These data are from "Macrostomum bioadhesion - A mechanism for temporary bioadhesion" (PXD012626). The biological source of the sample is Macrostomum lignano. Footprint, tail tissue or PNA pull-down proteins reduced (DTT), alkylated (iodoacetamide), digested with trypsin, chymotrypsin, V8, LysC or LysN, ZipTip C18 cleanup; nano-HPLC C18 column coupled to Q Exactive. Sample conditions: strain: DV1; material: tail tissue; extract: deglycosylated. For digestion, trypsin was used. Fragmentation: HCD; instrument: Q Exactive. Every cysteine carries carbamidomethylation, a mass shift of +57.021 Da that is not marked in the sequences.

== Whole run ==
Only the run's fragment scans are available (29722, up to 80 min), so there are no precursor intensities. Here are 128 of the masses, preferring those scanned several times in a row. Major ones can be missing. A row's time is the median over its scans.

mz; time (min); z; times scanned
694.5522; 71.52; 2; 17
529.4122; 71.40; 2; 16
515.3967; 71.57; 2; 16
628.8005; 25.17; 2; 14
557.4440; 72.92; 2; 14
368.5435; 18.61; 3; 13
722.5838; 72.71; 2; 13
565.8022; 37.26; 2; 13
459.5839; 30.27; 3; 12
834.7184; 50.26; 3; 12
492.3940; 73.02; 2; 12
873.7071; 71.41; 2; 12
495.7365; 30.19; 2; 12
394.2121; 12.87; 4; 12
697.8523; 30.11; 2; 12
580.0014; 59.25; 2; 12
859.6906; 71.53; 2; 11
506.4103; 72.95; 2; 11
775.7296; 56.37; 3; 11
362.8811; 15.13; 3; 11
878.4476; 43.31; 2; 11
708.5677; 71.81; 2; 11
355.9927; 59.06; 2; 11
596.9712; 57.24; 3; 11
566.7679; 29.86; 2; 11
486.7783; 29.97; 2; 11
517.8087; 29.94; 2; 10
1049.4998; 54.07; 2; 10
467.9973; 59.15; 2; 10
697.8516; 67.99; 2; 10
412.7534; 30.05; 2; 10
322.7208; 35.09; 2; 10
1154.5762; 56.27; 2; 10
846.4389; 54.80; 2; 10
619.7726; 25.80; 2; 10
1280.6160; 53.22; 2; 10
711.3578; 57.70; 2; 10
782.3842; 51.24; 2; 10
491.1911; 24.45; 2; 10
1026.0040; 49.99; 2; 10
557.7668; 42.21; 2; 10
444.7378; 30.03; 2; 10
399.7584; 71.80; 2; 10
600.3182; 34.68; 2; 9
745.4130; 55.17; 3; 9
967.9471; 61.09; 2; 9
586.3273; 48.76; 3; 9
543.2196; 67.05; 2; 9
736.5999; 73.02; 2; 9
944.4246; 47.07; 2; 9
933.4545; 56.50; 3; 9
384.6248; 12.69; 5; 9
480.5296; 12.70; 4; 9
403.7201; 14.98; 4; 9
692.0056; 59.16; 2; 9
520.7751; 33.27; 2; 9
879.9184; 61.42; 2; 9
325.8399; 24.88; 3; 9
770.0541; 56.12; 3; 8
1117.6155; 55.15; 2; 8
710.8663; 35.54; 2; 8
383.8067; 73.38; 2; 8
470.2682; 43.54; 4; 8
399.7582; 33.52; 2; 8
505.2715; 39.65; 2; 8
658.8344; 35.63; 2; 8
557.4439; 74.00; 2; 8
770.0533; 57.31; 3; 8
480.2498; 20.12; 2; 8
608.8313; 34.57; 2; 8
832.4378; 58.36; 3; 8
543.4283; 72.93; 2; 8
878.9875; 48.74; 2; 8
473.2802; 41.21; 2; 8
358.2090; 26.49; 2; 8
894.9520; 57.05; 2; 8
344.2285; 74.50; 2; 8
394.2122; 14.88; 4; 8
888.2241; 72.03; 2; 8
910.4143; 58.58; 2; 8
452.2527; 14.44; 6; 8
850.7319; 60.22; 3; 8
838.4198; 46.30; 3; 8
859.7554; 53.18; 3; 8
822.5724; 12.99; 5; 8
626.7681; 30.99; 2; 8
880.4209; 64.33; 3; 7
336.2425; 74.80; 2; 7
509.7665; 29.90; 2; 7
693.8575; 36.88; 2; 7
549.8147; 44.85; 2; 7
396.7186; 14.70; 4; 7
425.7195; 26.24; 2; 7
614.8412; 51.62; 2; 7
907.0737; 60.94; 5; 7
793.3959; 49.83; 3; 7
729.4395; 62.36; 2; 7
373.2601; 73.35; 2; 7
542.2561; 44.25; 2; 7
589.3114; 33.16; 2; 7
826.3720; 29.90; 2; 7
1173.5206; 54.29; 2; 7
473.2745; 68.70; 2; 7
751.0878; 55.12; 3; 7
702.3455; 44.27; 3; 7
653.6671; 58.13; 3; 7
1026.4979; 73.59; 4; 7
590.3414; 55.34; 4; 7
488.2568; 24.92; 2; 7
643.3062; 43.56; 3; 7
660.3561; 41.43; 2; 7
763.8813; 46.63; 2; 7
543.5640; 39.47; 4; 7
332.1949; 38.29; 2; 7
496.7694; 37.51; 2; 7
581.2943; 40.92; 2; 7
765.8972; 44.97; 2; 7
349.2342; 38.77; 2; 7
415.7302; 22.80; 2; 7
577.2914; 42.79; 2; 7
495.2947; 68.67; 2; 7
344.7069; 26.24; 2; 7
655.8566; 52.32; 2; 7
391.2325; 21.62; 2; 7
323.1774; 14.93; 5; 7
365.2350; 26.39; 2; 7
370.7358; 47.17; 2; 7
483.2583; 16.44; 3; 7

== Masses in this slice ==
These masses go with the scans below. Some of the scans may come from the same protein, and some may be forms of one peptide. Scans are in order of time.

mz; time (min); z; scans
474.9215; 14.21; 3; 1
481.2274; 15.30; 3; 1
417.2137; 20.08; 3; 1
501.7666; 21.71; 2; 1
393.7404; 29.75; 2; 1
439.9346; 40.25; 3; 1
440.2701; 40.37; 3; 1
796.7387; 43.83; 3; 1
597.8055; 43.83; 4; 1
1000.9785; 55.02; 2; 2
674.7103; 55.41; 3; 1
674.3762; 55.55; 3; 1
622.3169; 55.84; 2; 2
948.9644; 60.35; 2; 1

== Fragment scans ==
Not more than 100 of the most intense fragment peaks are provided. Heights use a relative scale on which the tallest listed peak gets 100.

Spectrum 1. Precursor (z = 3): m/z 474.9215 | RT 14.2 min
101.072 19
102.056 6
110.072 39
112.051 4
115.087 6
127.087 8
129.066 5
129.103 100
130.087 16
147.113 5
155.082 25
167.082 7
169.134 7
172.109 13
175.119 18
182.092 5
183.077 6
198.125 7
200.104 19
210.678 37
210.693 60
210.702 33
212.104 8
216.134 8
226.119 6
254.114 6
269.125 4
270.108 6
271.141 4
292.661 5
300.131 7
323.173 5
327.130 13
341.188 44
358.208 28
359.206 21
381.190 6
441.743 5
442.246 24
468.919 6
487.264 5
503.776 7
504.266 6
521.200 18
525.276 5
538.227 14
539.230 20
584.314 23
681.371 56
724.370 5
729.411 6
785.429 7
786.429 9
Peaks accounted for:
- 175.119: y1
- 359.206: y3
- 487.264: y4
- 584.314: y5
- 292.661: y5++
- 681.371: y6
- 341.188: y6++
- 200.104: b2
- 271.141: b3
- 503.776: y9-H2O++
- 504.266: y9-NH3++
- 182.092: b2-H2O
- 183.077: b2-NH3
- 254.114: b3-NH3
- 381.190: b4-H2O
- 724.370: b7-H2O
- 101.072: a1
- 172.109: a2
- 468.919: precursor-H2O+++
- 323.173: int(PPQ)
Possible sequences: {"QAAQQSKPPQPSR": "very high"}
Protein: Poly(A) polymerase (A0A1I8H0N2)

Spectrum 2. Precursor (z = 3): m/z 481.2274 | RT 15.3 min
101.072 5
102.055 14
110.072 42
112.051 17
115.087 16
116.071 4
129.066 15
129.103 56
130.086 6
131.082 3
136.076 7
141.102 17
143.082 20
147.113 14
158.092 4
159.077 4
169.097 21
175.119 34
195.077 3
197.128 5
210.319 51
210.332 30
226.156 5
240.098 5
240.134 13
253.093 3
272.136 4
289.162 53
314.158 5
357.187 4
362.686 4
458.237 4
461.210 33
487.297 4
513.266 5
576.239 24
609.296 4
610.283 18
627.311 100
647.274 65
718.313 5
Peaks accounted for:
- 175.119: y1
- 289.162: y2
- 461.210: y4
- 576.239: y5
- 647.274: y6
- 718.313: y7
- 226.156: b2
- 513.266: b5
- 627.311: b6
- 314.158: b6++
- 362.686: b7++
- 158.092: y1-NH3
- 272.136: y2-NH3
- 609.296: b6-H2O
- 610.283: b6-NH3
- 115.087: int(AA-CO)
- 131.082: int(SA-CO)
- 141.102: int(PA-CO)
- 143.082: int(AA)
- 159.077: int(SA)
- 169.097: int(PA)
- 240.134: int(PAA)
- 102.055: E immonium
Possible sequences: {"KPSAENPAADGDNR": "very high"}
Protein: C3H1-type domain-containing protein (A0A1I8GGQ5)

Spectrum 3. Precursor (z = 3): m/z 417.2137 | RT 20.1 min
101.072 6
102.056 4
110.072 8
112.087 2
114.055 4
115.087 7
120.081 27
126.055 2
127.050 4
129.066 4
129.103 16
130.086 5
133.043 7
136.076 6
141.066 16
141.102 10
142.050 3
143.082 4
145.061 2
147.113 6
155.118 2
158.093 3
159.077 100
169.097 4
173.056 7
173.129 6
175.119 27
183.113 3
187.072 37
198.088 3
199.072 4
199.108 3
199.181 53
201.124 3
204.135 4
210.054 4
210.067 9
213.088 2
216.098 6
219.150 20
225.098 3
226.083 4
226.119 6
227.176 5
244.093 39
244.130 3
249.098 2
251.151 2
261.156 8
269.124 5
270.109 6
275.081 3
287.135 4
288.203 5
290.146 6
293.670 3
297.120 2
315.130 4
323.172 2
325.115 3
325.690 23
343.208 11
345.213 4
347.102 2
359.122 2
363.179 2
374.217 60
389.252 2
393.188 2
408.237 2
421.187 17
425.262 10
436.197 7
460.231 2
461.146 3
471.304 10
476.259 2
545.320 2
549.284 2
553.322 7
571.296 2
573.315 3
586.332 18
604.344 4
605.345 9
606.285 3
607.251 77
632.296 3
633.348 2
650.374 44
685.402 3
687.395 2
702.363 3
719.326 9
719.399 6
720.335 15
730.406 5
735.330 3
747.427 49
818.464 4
Peaks accounted for:
- 175.119: y1
- 288.203: y2
- 425.262: y3
- 553.322: y4
- 650.374: y5
- 325.690: y5++
- 747.427: y6
- 374.217: y6++
- 818.464: y7
- 187.072: b2
- 244.093: b3
- 359.122: b4
- 158.093: y1-NH3
- 408.237: y3-NH3
- 633.348: y5-NH3
- 730.406: y6-NH3
- 226.083: b3-H2O
- 159.077: a2
- 216.098: a3
- 115.087: int(AA-CO)
- 129.066: int(AG)
- 141.102: int(AP-CO)
- 143.082: int(AA)
- 145.061: int(GD-CO)
- 169.097: int(AP)
- 173.056: int(GD)
- 226.119: int(PQ)
- 251.151: int(HL)
- 315.130: int(AGDA)
- 323.172: int(PPQ)
- 363.179: int(PQH)
- 460.231: int(PPQH)
- 476.259: int(PQHL)
- 573.315: int(PPQHL)
- 101.072: Q immonium
- 110.072: H immonium
- 112.087: R-NH3 immonium
Possible sequences: {"DAGDAAPPQHLR as its M+2 isotope": "very high"}
Protein: Tetraspanin (BOX15_Mlig005682g1, A0A267GY32)

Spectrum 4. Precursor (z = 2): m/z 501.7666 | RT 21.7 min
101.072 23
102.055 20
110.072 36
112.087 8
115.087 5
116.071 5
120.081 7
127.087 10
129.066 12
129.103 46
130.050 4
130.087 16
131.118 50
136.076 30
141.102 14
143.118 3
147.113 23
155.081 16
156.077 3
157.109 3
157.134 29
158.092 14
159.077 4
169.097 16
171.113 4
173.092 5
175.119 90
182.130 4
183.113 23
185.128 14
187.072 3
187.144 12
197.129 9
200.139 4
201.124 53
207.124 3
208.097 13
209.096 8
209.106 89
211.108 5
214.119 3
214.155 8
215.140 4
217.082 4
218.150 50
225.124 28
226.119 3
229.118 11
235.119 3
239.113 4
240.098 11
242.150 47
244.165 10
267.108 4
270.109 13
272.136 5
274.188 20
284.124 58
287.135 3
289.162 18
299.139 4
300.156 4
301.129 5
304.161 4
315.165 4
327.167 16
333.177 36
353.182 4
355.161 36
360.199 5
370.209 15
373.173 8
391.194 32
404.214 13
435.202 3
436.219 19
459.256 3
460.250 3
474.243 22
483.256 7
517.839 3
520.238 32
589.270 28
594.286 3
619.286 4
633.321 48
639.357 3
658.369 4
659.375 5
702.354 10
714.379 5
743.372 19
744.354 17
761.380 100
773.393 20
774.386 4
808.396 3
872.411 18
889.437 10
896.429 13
Peaks accounted for:
- 175.119: y1
- 304.161: y2
- 391.194: y3
- 520.238: y4
- 633.321: y5
- 761.380: y6
- 889.437: y7
- 242.150: b2
- 370.209: b3
- 157.109: y1-H2O
- 158.092: y1-NH3
- 287.135: y2-NH3
- 743.372: y6-H2O
- 744.354: y6-NH3
- 872.411: y7-NH3
- 436.219: y7-H2O++
- 225.124: b2-NH3
- 353.182: b3-NH3
- 214.155: a2
- 101.072: Q immonium
- 102.055: E immonium
- 112.087: R-NH3 immonium
Possible sequences: {"IQQLESER": "very high"}
Protein: Eukaryotic translation initiation factor 3 subunit A (A0A1I8G4D3)

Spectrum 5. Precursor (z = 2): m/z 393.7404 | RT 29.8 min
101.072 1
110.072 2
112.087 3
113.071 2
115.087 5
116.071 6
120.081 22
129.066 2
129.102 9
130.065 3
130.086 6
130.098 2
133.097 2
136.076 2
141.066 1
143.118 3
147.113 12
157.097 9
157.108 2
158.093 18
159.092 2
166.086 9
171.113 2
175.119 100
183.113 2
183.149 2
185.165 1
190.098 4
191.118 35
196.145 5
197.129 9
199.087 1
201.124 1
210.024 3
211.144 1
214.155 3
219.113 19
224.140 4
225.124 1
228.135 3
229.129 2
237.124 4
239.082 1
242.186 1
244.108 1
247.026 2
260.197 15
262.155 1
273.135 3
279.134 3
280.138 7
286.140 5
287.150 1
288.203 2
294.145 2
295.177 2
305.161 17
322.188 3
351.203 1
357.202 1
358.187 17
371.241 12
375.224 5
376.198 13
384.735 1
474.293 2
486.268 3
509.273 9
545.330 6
Peaks accounted for:
- 147.113: y1
- 260.197: y2
- 375.224: y3
- 474.293: y4
- 545.330: y5
- 129.102: y1-H2O
- 130.086: y1-NH3
- 242.186: y2-H2O
- 224.140: b2-H2O
- 225.124: b2-NH3
- 295.177: b3-H2O
- 509.273: b5-H2O
- 101.072: a1
- 214.155: a2
- 384.735: precursor-H2O++
Possible sequences: {"QLAVDIK": "high"}
Protein: UspA domain-containing protein (BOX15_Mlig026401g4, A0A267DXQ3)

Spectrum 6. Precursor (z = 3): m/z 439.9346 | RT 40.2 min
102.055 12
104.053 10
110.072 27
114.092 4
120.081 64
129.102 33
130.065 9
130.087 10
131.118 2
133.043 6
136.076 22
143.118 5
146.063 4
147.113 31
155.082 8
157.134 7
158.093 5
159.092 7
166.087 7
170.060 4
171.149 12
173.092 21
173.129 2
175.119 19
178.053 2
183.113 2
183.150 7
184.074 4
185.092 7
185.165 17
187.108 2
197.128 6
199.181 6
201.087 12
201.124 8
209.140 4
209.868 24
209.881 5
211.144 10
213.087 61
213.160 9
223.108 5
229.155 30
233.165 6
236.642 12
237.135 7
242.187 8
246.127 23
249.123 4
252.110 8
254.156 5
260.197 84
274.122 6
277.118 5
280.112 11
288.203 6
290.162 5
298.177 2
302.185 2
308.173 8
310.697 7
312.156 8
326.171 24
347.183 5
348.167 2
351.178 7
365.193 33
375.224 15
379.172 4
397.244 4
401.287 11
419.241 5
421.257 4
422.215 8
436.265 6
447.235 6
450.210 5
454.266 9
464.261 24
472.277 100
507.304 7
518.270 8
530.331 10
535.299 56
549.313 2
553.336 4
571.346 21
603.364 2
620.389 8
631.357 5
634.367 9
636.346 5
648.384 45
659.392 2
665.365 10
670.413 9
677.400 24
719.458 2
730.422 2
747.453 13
Peaks accounted for:
- 147.113: y1
- 260.197: y2
- 375.224: y3
- 472.277: y4
- 236.642: y4++
- 571.346: y5
- 670.413: y6
- 365.193: b3
- 464.261: b4
- 535.299: b5
- 648.384: b6
- 747.453: b7
- 129.102: y1-H2O
- 130.087: y1-NH3
- 242.187: y2-H2O
- 454.266: y4-H2O
- 553.336: y5-H2O
- 347.183: b3-H2O
- 348.167: b3-NH3
- 447.235: b4-NH3
- 518.270: b5-NH3
- 631.357: b6-NH3
- 730.422: b7-NH3
- 436.265: a4
- 507.304: a5
- 620.389: a6
- 719.458: a7
- 185.092: int(PD-CO)
- 185.165: int(IV-CO)
- 197.128: int(VP)
- 209.140: int(HV-CO)
- 213.087: int(PD)
- 213.160: int(IV)
- 237.135: int(HV)
- 252.110: int(NH)
- 308.173: int(HVA)
- 312.156: int(VPD)
- 326.171: int(PDL)
- 351.178: int(NHV)
- 421.257: int(HVAI)
- 422.215: int(NHVA)
- 110.072: H immonium
Possible sequences: {"LNHVAIVVPDLK": "very high"}
Protein: Methylmalonyl-CoA epimerase, mitochondrial (BOX15_Mlig004497g1, A0A267EKD3)

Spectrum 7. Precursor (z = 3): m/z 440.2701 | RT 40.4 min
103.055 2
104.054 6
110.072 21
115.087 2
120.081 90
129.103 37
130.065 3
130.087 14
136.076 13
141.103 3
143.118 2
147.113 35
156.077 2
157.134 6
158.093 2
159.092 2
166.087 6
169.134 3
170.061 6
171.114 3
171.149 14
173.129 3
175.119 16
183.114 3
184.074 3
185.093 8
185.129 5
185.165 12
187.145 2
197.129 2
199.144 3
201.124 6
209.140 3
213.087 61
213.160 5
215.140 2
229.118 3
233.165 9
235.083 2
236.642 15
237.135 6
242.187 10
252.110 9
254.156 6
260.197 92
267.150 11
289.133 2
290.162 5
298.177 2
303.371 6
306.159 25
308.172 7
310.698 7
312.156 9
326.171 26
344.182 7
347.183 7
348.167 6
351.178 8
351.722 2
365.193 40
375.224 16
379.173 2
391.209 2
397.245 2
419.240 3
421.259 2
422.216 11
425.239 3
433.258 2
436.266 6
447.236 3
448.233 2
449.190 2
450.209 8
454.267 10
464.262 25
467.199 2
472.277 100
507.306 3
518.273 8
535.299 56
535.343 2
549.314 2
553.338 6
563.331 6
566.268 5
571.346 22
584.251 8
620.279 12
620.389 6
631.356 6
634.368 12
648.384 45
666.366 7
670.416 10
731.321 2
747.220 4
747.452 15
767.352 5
Peaks accounted for:
- 147.113: y1
- 260.197: y2
- 375.224: y3
- 472.277: y4
- 236.642: y4++
- 571.346: y5
- 670.416: y6
- 365.193: b3
- 464.262: b4
- 535.299: b5
- 648.384: b6
- 747.452: b7
- 129.103: y1-H2O
- 130.087: y1-NH3
- 242.187: y2-H2O
- 454.267: y4-H2O
- 553.338: y5-H2O
- 347.183: b3-H2O
- 348.167: b3-NH3
- 447.236: b4-NH3
- 518.273: b5-NH3
- 631.356: b6-NH3
- 436.266: a4
- 507.306: a5
- 620.389: a6
- 143.118: int(VA-CO)
- 157.134: int(AI-CO)
- 169.134: int(VP-CO)
- 171.114: int(VA)
- 171.149: int(VV-CO)
- 185.093: int(PD-CO)
- 185.129: int(AI)
- 185.165: int(IV-CO)
- 197.129: int(VP)
- 199.144: int(VV)
- 201.124: int(DL-CO)
- 209.140: int(HV-CO)
- 213.087: int(PD)
- 213.160: int(IV)
- 229.118: int(DL)
- 237.135: int(HV)
- 252.110: int(NH)
- 308.172: int(HVA)
- 312.156: int(VPD)
- 326.171: int(PDL)
- 351.178: int(NHV)
- 421.259: int(HVAI)
- 422.216: int(NHVA)
- 425.239: int(VPDL)
- 110.072: H immonium
Possible sequences: {"LNHVAIVVPDLK as its M+1 isotope": "very high"}
Protein: Methylmalonyl-CoA epimerase, mitochondrial (BOX15_Mlig004497g1, A0A267EKD3)

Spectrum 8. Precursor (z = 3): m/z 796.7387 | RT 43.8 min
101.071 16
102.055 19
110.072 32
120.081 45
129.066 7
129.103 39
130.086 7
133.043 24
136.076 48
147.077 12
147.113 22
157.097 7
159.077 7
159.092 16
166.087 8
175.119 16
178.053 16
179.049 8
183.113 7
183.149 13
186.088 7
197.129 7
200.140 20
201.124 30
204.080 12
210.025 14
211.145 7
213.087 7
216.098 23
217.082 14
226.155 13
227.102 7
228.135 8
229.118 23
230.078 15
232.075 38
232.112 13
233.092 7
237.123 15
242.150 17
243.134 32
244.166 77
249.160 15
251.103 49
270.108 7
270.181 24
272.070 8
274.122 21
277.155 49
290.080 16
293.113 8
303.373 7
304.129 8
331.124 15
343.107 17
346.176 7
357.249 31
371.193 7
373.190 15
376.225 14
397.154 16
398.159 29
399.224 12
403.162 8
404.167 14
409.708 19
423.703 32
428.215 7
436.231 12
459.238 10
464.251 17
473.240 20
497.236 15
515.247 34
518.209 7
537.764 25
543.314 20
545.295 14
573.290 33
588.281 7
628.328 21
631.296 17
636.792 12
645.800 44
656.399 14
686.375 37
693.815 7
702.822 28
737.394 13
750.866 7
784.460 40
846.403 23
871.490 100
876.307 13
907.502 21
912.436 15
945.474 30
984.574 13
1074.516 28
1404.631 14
Peaks accounted for:
- 147.113: y1
- 244.166: y2
- 357.249: y3
- 543.314: y5
- 656.399: y6
- 784.460: y8
- 871.490: y9
- 984.574: y10
- 129.066: b2
- 186.088: b3
- 436.231: b5
- 573.290: b6
- 686.375: b7
- 846.403: b8
- 423.703: b8++
- 945.474: b9
- 473.240: b9++
- 1074.516: b10
- 537.764: b10++
- 588.281: b11++
- 645.800: b12++
- 1404.631: b13
- 702.822: b13++
- 129.103: y1-H2O
- 130.086: y1-NH3
- 226.155: y2-H2O
- 636.792: b12-H2O++
- 693.815: b13-H2O++
- 101.071: a2
- 545.295: a6
- 216.098: int(SGA)
- 228.135: int(GGI)
- 242.150: int(GAI)
- 331.124: int(TDN)
- 371.193: int(AIAD)
- 373.190: int(ICV)
- 102.055: E immonium
- 110.072: H immonium
- 133.043: C(cam) immonium
Possible sequences: {"AGGIHHICVETDNISGAIADLPK": "very high"}
Protein: Methylmalonyl-CoA epimerase, mitochondrial (BOX15_Mlig004497g1, A0A267EKD3)

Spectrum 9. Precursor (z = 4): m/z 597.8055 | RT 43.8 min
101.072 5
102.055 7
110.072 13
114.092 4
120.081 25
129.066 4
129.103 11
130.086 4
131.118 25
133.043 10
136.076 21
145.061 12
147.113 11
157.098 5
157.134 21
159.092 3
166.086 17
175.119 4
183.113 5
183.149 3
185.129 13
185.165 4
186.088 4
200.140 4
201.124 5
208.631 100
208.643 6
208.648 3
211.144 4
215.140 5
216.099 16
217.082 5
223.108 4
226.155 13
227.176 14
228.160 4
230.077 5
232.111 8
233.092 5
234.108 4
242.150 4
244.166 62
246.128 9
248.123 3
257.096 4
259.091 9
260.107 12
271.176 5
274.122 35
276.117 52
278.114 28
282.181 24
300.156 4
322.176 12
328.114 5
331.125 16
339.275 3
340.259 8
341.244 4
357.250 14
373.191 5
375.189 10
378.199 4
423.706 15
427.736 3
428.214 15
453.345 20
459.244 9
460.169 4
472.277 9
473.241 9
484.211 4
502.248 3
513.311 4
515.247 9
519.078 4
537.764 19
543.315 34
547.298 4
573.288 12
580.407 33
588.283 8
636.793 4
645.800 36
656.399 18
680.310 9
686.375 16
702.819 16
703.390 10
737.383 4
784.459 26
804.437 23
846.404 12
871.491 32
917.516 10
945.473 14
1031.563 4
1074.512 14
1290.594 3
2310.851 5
Same neutral mass as scan 8, at another charge and at about the same time. Shared peaks include scan 8's b13++, y1, y2, y3, y5, y6, y8 and y9.
Peaks accounted for:
- 147.113: y1
- 244.166: y2
- 357.250: y3
- 472.277: y4
- 543.315: y5
- 656.399: y6
- 784.459: y8
- 871.491: y9
- 129.066: b2
- 186.088: b3
- 573.288: b6
- 686.375: b7
- 846.404: b8
- 423.706: b8++
- 945.473: b9
- 473.241: b9++
- 1074.512: b10
- 537.764: b10++
- 588.283: b11++
- 1290.594: b12
- 645.800: b12++
- 702.819: b13++
- 129.103: y1-H2O
- 130.086: y1-NH3
- 226.155: y2-H2O
- 427.736: y9-NH3++
- 636.793: b12-H2O++
- 101.072: a2
- 216.099: int(SGA)
- 242.150: int(GAI)
- 300.156: int(IAD)
- 331.125: int(TDN)
- 373.191: int(ICV)
- 460.169: int(ETDN)
- 102.055: E immonium
- 110.072: H immonium
- 133.043: C(cam) immonium
Possible sequences: {"AGGIHHICVETDNISGAIADLPK": "very high"}
Protein: Methylmalonyl-CoA epimerase, mitochondrial (BOX15_Mlig004497g1, A0A267EKD3)

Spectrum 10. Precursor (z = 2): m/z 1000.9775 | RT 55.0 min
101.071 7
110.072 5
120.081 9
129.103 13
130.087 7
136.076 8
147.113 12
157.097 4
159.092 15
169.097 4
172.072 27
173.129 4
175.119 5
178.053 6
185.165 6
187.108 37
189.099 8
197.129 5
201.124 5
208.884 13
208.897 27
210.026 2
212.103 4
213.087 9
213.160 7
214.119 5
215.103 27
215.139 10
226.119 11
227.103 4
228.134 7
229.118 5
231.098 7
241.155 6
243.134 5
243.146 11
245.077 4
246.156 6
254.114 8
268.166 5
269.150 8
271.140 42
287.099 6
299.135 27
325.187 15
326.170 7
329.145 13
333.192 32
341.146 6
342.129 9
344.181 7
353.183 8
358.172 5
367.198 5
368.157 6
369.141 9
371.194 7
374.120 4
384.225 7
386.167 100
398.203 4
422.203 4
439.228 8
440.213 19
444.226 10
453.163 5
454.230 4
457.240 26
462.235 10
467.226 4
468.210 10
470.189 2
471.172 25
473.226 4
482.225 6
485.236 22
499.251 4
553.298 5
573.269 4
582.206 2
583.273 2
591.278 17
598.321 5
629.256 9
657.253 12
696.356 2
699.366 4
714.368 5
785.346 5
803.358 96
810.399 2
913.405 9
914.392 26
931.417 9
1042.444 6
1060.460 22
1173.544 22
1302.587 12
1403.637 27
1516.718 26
Peaks accounted for:
- 147.113: y1
- 333.192: y2
- 462.235: y3
- 591.278: y4
- 803.358: y6
- 931.417: y7
- 1060.460: y8
- 1173.544: y9
- 1302.587: y10
- 1403.637: y11
- 1516.718: y12
- 215.103: b2
- 329.145: b3
- 386.167: b4
- 485.236: b5
- 598.321: b6
- 699.366: b7
- 129.103: y1-H2O
- 130.087: y1-NH3
- 444.226: y3-H2O
- 573.269: y4-H2O
- 785.346: y6-H2O
- 913.405: y7-H2O
- 914.392: y7-NH3
- 1042.444: y8-H2O
- 368.157: b4-H2O
- 369.141: b4-NH3
- 467.226: b5-H2O
- 468.210: b5-NH3
- 810.399: b8-H2O
- 187.108: a2
- 358.172: a4
- 457.240: a5
- 157.097: int(GV)
- 172.072: int(NG)
- 185.165: int(VL-CO)
- 197.129: int(LT-H2O)
- 213.087: int(PD)
- 213.160: int(VL)
- 214.119: int(VN)
- 215.139: int(LT)
- 226.119: int(QP)
- 231.098: int(TE)
- 243.134: int(EL)
- 245.077: int(DE)
- 271.140: int(VNG)
- 326.170: int(LTE-H2O)
- 341.146: int(QPD)
- 342.129: int(PDE)
- 344.181: int(LTE)
- 353.183: int(LEQ-H2O)
- 371.194: int(LEQ)
- 374.120: int(DEE)
- 384.225: int(NGVL)
- 470.189: int(EQPD)
- 471.172: int(PDEE)
- 473.226: int(TELE)
- 657.253: int(PDEEW)
- 101.071: Q immonium
- 159.092: W immonium
Possible sequences: {"DVNGVLTELEQPDEEWK": "very high"}
Protein: Methylmalonyl-CoA epimerase, mitochondrial (BOX15_Mlig004497g1, A0A267EKD3)

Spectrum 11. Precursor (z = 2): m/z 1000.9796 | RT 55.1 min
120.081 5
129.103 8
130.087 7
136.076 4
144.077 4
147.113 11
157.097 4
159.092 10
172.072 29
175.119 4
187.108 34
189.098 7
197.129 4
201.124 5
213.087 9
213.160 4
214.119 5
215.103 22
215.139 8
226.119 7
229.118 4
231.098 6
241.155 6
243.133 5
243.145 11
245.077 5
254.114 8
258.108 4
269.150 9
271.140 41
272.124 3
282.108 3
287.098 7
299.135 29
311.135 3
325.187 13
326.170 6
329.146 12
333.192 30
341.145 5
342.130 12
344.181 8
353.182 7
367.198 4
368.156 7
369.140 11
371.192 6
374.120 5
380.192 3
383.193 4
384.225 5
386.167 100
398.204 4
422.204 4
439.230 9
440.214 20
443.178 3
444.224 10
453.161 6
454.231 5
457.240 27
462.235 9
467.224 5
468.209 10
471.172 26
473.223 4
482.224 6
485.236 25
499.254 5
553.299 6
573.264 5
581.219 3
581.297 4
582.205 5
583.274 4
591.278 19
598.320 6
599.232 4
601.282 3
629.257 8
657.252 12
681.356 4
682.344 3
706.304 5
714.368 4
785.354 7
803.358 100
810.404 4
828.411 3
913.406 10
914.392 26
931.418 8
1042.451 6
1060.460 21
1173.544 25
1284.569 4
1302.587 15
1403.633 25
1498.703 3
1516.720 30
The same precursor as scan 10 and at about the same time. Shared peaks include that scan's y4, y6, y7, y8, y9, y10, y11 and y12.
Peaks accounted for:
- 147.113: y1
- 333.192: y2
- 462.235: y3
- 591.278: y4
- 706.304: y5
- 803.358: y6
- 931.418: y7
- 1060.460: y8
- 1173.544: y9
- 1302.587: y10
- 1403.633: y11
- 1516.720: y12
- 215.103: b2
- 329.146: b3
- 386.167: b4
- 485.236: b5
- 598.320: b6
- 828.411: b8
- 129.103: y1-H2O
- 130.087: y1-NH3
- 444.224: y3-H2O
- 573.264: y4-H2O
- 785.354: y6-H2O
- 913.406: y7-H2O
- 914.392: y7-NH3
- 1042.451: y8-H2O
- 1284.569: y10-H2O
- 1498.703: y12-H2O
- 311.135: b3-H2O
- 368.156: b4-H2O
- 369.140: b4-NH3
- 467.224: b5-H2O
- 468.209: b5-NH3
- 581.297: b6-NH3
- 681.356: b7-H2O
- 682.344: b7-NH3
- 810.404: b8-H2O
- 187.108: a2
- 457.240: a5
- 144.077: int(NG-CO)
- 157.097: int(GV)
- 172.072: int(NG)
- 197.129: int(LT-H2O)
- 213.087: int(PD)
- 213.160: int(VL)
- 214.119: int(VN)
- 215.139: int(LT)
- 226.119: int(QP)
- 231.098: int(TE)
- 243.133: int(EL)
- 245.077: int(DE)
- 258.108: int(EQ)
- 271.140: int(VNG)
- 326.170: int(LTE-H2O)
- 341.145: int(QPD)
- 342.130: int(PDE)
- 344.181: int(LTE)
- 353.182: int(LEQ-H2O)
- 371.192: int(LEQ)
- 374.120: int(DEE)
- 384.225: int(NGVL)
- 471.172: int(PDEE)
- 473.223: int(TELE)
- 657.252: int(PDEEW)
- 159.092: W immonium
Possible sequences: {"DVNGVLTELEQPDEEWK": "very high"}
Protein: Methylmalonyl-CoA epimerase, mitochondrial (BOX15_Mlig004497g1, A0A267EKD3)

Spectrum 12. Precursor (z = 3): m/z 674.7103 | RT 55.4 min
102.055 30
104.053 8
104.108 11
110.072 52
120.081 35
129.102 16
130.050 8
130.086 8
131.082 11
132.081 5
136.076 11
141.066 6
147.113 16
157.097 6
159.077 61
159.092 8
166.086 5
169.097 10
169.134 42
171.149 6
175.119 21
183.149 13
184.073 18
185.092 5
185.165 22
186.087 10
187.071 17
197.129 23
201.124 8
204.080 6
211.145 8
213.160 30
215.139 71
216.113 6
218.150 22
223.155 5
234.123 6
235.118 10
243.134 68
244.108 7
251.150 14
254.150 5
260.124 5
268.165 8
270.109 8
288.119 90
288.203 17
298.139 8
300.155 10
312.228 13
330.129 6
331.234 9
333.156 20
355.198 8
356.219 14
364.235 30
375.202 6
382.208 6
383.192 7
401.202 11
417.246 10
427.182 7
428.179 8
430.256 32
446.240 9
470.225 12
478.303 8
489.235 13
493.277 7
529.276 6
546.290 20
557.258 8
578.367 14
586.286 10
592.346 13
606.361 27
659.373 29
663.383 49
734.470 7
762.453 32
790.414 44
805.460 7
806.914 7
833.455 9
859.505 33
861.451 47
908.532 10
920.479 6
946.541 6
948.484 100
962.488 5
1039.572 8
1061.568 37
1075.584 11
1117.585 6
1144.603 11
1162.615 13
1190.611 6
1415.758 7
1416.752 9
Peaks accounted for:
- 147.113: y1
- 218.150: y2
- 331.234: y3
- 478.303: y4
- 592.346: y5
- 663.383: y6
- 762.453: y7
- 859.505: y8
- 430.256: y8++
- 946.541: y9
- 1061.568: y10
- 1415.758: y14
- 833.455: y16++
- 243.134: b2
- 356.219: b3
- 606.361: b5
- 1075.584: b10
- 1162.615: b11
- 129.102: y1-H2O
- 130.086: y1-NH3
- 201.124: y2-NH3
- 1144.603: b11-H2O
- 215.139: a2
- 578.367: a5
- 268.165: int(PLG)
- 333.156: int(ANF)
- 355.198: int(PLGS)
- 364.235: int(LLH)
- 375.202: int(NFL)
- 382.208: int(PVAN)
- 446.240: int(ANFL)
- 470.225: int(PLGSD)
- 493.277: int(ELLH)
- 529.276: int(PVANF)
- 557.258: int(PLGSDS)
- 102.055: E immonium
- 110.072: H immonium
- 120.081: F immonium
- 1416.752: y14 isotope
Possible sequences: {"LELLHPLGSDSPVANFLAK as its M+1 isotope": "very high"}
Protein: Methylmalonyl-CoA epimerase, mitochondrial (BOX15_Mlig004497g1, A0A267EKD3)

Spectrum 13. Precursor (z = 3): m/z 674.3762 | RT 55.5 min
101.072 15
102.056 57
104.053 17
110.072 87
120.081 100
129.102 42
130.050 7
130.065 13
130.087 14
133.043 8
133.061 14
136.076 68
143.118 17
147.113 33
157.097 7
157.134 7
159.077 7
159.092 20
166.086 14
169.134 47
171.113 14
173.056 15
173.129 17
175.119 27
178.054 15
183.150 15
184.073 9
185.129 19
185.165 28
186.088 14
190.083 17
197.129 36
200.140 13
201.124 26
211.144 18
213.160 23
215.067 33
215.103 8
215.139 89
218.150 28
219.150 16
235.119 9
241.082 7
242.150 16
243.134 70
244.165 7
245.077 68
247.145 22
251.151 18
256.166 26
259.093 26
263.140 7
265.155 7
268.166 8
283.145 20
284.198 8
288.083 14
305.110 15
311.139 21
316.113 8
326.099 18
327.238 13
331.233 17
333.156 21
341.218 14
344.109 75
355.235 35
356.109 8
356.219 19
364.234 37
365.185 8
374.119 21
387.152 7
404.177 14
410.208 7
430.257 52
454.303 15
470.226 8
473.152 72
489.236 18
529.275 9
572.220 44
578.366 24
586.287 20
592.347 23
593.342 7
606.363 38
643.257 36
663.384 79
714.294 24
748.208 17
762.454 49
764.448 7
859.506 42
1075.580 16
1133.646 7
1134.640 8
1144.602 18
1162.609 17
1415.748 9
Peaks accounted for:
- 147.113: y1
- 218.150: y2
- 331.233: y3
- 592.347: y5
- 663.384: y6
- 762.454: y7
- 859.506: y8
- 430.257: y8++
- 1415.748: y14
- 243.134: b2
- 356.219: b3
- 606.363: b5
- 1075.580: b10
- 1162.609: b11
- 129.102: y1-H2O
- 130.087: y1-NH3
- 200.140: y2-H2O
- 201.124: y2-NH3
- 1144.602: b11-H2O
- 215.139: a2
- 578.366: a5
- 268.166: int(PLG)
- 333.156: int(ANF)
- 364.234: int(LLH)
- 387.152: int(SDSP)
- 470.226: int(PLGSD)
- 529.275: int(PVANF)
- 102.056: E immonium
- 110.072: H immonium
- 120.081: F immonium
Possible sequences: {"LELLHPLGSDSPVANFLAK": "very high"}
Protein: Methylmalonyl-CoA epimerase, mitochondrial (BOX15_Mlig004497g1, A0A267EKD3)

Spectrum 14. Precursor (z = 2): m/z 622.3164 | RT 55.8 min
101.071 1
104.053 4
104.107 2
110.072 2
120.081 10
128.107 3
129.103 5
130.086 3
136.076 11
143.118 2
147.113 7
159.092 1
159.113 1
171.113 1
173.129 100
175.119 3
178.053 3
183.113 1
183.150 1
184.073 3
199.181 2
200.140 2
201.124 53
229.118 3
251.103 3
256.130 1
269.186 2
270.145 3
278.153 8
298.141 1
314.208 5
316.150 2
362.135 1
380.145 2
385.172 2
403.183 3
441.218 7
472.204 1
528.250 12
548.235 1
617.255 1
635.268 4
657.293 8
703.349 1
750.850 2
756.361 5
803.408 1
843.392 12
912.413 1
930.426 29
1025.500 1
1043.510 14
Peaks accounted for:
- 147.113: y1
- 278.153: y2
- 441.218: y3
- 528.250: y4
- 657.293: y5
- 756.361: y6
- 843.392: y7
- 930.426: y8
- 1043.510: y9
- 201.124: b2
- 314.208: b3
- 803.408: b8
- 129.103: y1-H2O
- 130.086: y1-NH3
- 912.413: y8-H2O
- 1025.500: y9-H2O
- 183.113: b2-H2O
- 173.129: a2
- 229.118: int(VE)
- 251.103: int(SY)
- 298.141: int(SVE-H2O)
- 316.150: int(SVE)
- 362.135: int(ESY-H2O)
- 380.145: int(ESY)
- 403.183: int(SSVE)
- 104.053: M immonium
- 136.076: Y immonium
Possible sequences: {"SLLSSVESYMK": "very high"}
Protein: Tetraspanin (BOX15_Mlig005682g1, A0A267GY32)

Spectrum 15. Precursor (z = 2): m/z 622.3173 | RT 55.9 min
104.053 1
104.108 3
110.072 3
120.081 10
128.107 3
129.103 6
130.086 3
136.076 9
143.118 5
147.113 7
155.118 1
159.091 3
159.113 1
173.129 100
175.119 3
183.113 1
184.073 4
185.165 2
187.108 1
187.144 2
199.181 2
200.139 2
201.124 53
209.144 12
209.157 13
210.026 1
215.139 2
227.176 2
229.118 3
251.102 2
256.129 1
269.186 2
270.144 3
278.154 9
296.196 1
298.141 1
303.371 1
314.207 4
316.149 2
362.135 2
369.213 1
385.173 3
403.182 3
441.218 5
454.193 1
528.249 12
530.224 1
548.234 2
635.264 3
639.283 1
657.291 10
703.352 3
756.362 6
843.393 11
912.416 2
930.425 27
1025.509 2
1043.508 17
The same precursor as scan 14 and at about the same time. Shared peaks include scan 14's y2, y3, y4, y5, y6, y7, y8 and y9.
Peaks accounted for:
- 147.113: y1
- 278.154: y2
- 441.218: y3
- 528.249: y4
- 657.291: y5
- 756.362: y6
- 843.393: y7
- 930.425: y8
- 1043.508: y9
- 201.124: b2
- 314.207: b3
- 129.103: y1-H2O
- 130.086: y1-NH3
- 639.283: y5-H2O
- 912.416: y8-H2O
- 183.113: b2-H2O
- 296.196: b3-H2O
- 173.129: a2
- 159.113: int(SV-CO)
- 187.108: int(SV)
- 199.181: int(LL-CO)
- 227.176: int(LL)
- 229.118: int(VE)
- 251.102: int(SY)
- 298.141: int(SVE-H2O)
- 316.149: int(SVE)
- 403.182: int(SSVE)
- 104.053: M immonium
- 136.076: Y immonium
Possible sequences: {"SLLSSVESYMK": "very high"}
Protein: Tetraspanin (BOX15_Mlig005682g1, A0A267GY32)

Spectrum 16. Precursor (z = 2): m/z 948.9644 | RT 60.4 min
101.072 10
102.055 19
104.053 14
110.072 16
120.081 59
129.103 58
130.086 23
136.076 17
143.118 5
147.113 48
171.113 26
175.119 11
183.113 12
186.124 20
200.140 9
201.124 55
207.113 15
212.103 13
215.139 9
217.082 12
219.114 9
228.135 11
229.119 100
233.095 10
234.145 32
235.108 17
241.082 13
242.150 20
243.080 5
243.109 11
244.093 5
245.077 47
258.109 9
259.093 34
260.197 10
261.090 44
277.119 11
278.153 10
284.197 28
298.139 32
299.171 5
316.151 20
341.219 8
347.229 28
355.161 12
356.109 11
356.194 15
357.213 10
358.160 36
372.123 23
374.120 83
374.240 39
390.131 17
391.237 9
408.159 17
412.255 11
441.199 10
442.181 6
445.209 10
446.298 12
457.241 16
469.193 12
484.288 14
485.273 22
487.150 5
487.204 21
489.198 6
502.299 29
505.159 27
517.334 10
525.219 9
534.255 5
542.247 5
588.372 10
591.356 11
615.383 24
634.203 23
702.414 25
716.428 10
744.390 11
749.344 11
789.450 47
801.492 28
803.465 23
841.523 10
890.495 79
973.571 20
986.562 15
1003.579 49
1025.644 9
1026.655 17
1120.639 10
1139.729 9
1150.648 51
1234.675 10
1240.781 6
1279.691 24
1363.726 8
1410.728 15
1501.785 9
Peaks accounted for:
- 147.113: y1
- 260.197: y2
- 374.240: y3
- 502.299: y4
- 615.383: y5
- 702.414: y6
- 789.450: y7
- 890.495: y8
- 1003.579: y9
- 1150.648: y10
- 1279.691: y11
- 1410.728: y12
- 229.119: b2
- 358.160: b3
- 487.204: b4
- 129.103: y1-H2O
- 130.086: y1-NH3
- 357.213: y3-NH3
- 484.288: y4-H2O
- 485.273: y4-NH3
- 469.193: b4-H2O
- 201.124: a2
- 356.109: int(DEE-H2O)
- 356.194: int(LQN)
- 372.123: int(EEM-H2O)
- 374.120: int(DEE)
- 390.131: int(EEM)
- 408.159: int(MEF)
- 505.159: int(DEEM)
- 101.072: Q immonium
- 102.055: E immonium
- 104.053: M immonium
- 120.081: F immonium
Possible sequences: {"IDEEMEFLTSSLQNLK": "very high"}
Protein: Prefoldin subunit 5 (BOX15_Mlig032548g1, A0A267FW93)
Likely also present: DLSFAENFGLSGAAAVISK/2 at m/z 948.99, with y2 234.145, b3 316.151, y3 347.229, y4 446.298, y5 517.334, b5 534.255, y6 588.372, y8 716.428, y9 803.465, y11 973.571, y12 1120.639, y13 1234.675, y14 1363.726

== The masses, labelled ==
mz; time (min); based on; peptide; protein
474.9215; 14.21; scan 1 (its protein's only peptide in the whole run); QAAQQSKPPQPSR; Poly(A) polymerase (A0A1I8H0N2) (rests on one peptide)
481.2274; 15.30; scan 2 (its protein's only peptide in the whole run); KPSAENPAADGDNR; C3H1-type domain-containing protein (A0A1I8GGQ5) (rests on one peptide)
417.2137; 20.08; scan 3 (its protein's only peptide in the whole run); DAGDAAPPQHLR as its M+2 isotope; Tetraspanin (A0A267GY32) (rests on one peptide)
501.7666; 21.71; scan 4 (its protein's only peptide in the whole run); IQQLESER; Eukaryotic translation initiation factor 3 subunit A (A0A1I8G4D3) (rests on one peptide)
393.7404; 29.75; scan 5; QLAVDIK; UspA domain-containing protein (A0A267DXQ3)
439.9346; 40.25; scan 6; LNHVAIVVPDLK; Methylmalonyl-CoA epimerase, mitochondrial (A0A267EKD3)
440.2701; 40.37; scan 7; LNHVAIVVPDLK as its M+1 isotope; Methylmalonyl-CoA epimerase, mitochondrial (A0A267EKD3)
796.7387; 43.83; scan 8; AGGIHHICVETDNISGAIADLPK; Methylmalonyl-CoA epimerase, mitochondrial (A0A267EKD3)
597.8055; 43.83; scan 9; AGGIHHICVETDNISGAIADLPK; Methylmalonyl-CoA epimerase, mitochondrial (A0A267EKD3)
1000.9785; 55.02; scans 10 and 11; DVNGVLTELEQPDEEWK; Methylmalonyl-CoA epimerase, mitochondrial (A0A267EKD3)
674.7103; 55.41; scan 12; LELLHPLGSDSPVANFLAK as its M+1 isotope; Methylmalonyl-CoA epimerase, mitochondrial (A0A267EKD3)
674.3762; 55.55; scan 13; LELLHPLGSDSPVANFLAK; Methylmalonyl-CoA epimerase, mitochondrial (A0A267EKD3)
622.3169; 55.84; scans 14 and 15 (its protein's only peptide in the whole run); SLLSSVESYMK; Tetraspanin (A0A267GY32) (rests on one peptide)
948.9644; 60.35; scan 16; IDEEMEFLTSSLQNLK; Prefoldin subunit 5 (A0A267FW93)

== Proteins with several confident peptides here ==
- Scans 3, 14 and 15: 2 peptides of Tetraspanin (BOX15_Mlig005682g1, A0A267GY32). These scans cover residues 99-121 of its 229 residues.
- Scans 6, 7, 8, 9, 10, 11, 12 and 13: 4 peptides of Methylmalonyl-CoA epimerase, mitochondrial (BOX15_Mlig004497g1, A0A267EKD3). These scans cover residues 51-62, 99-117, 120-142 and 168-184 of its 189 residues.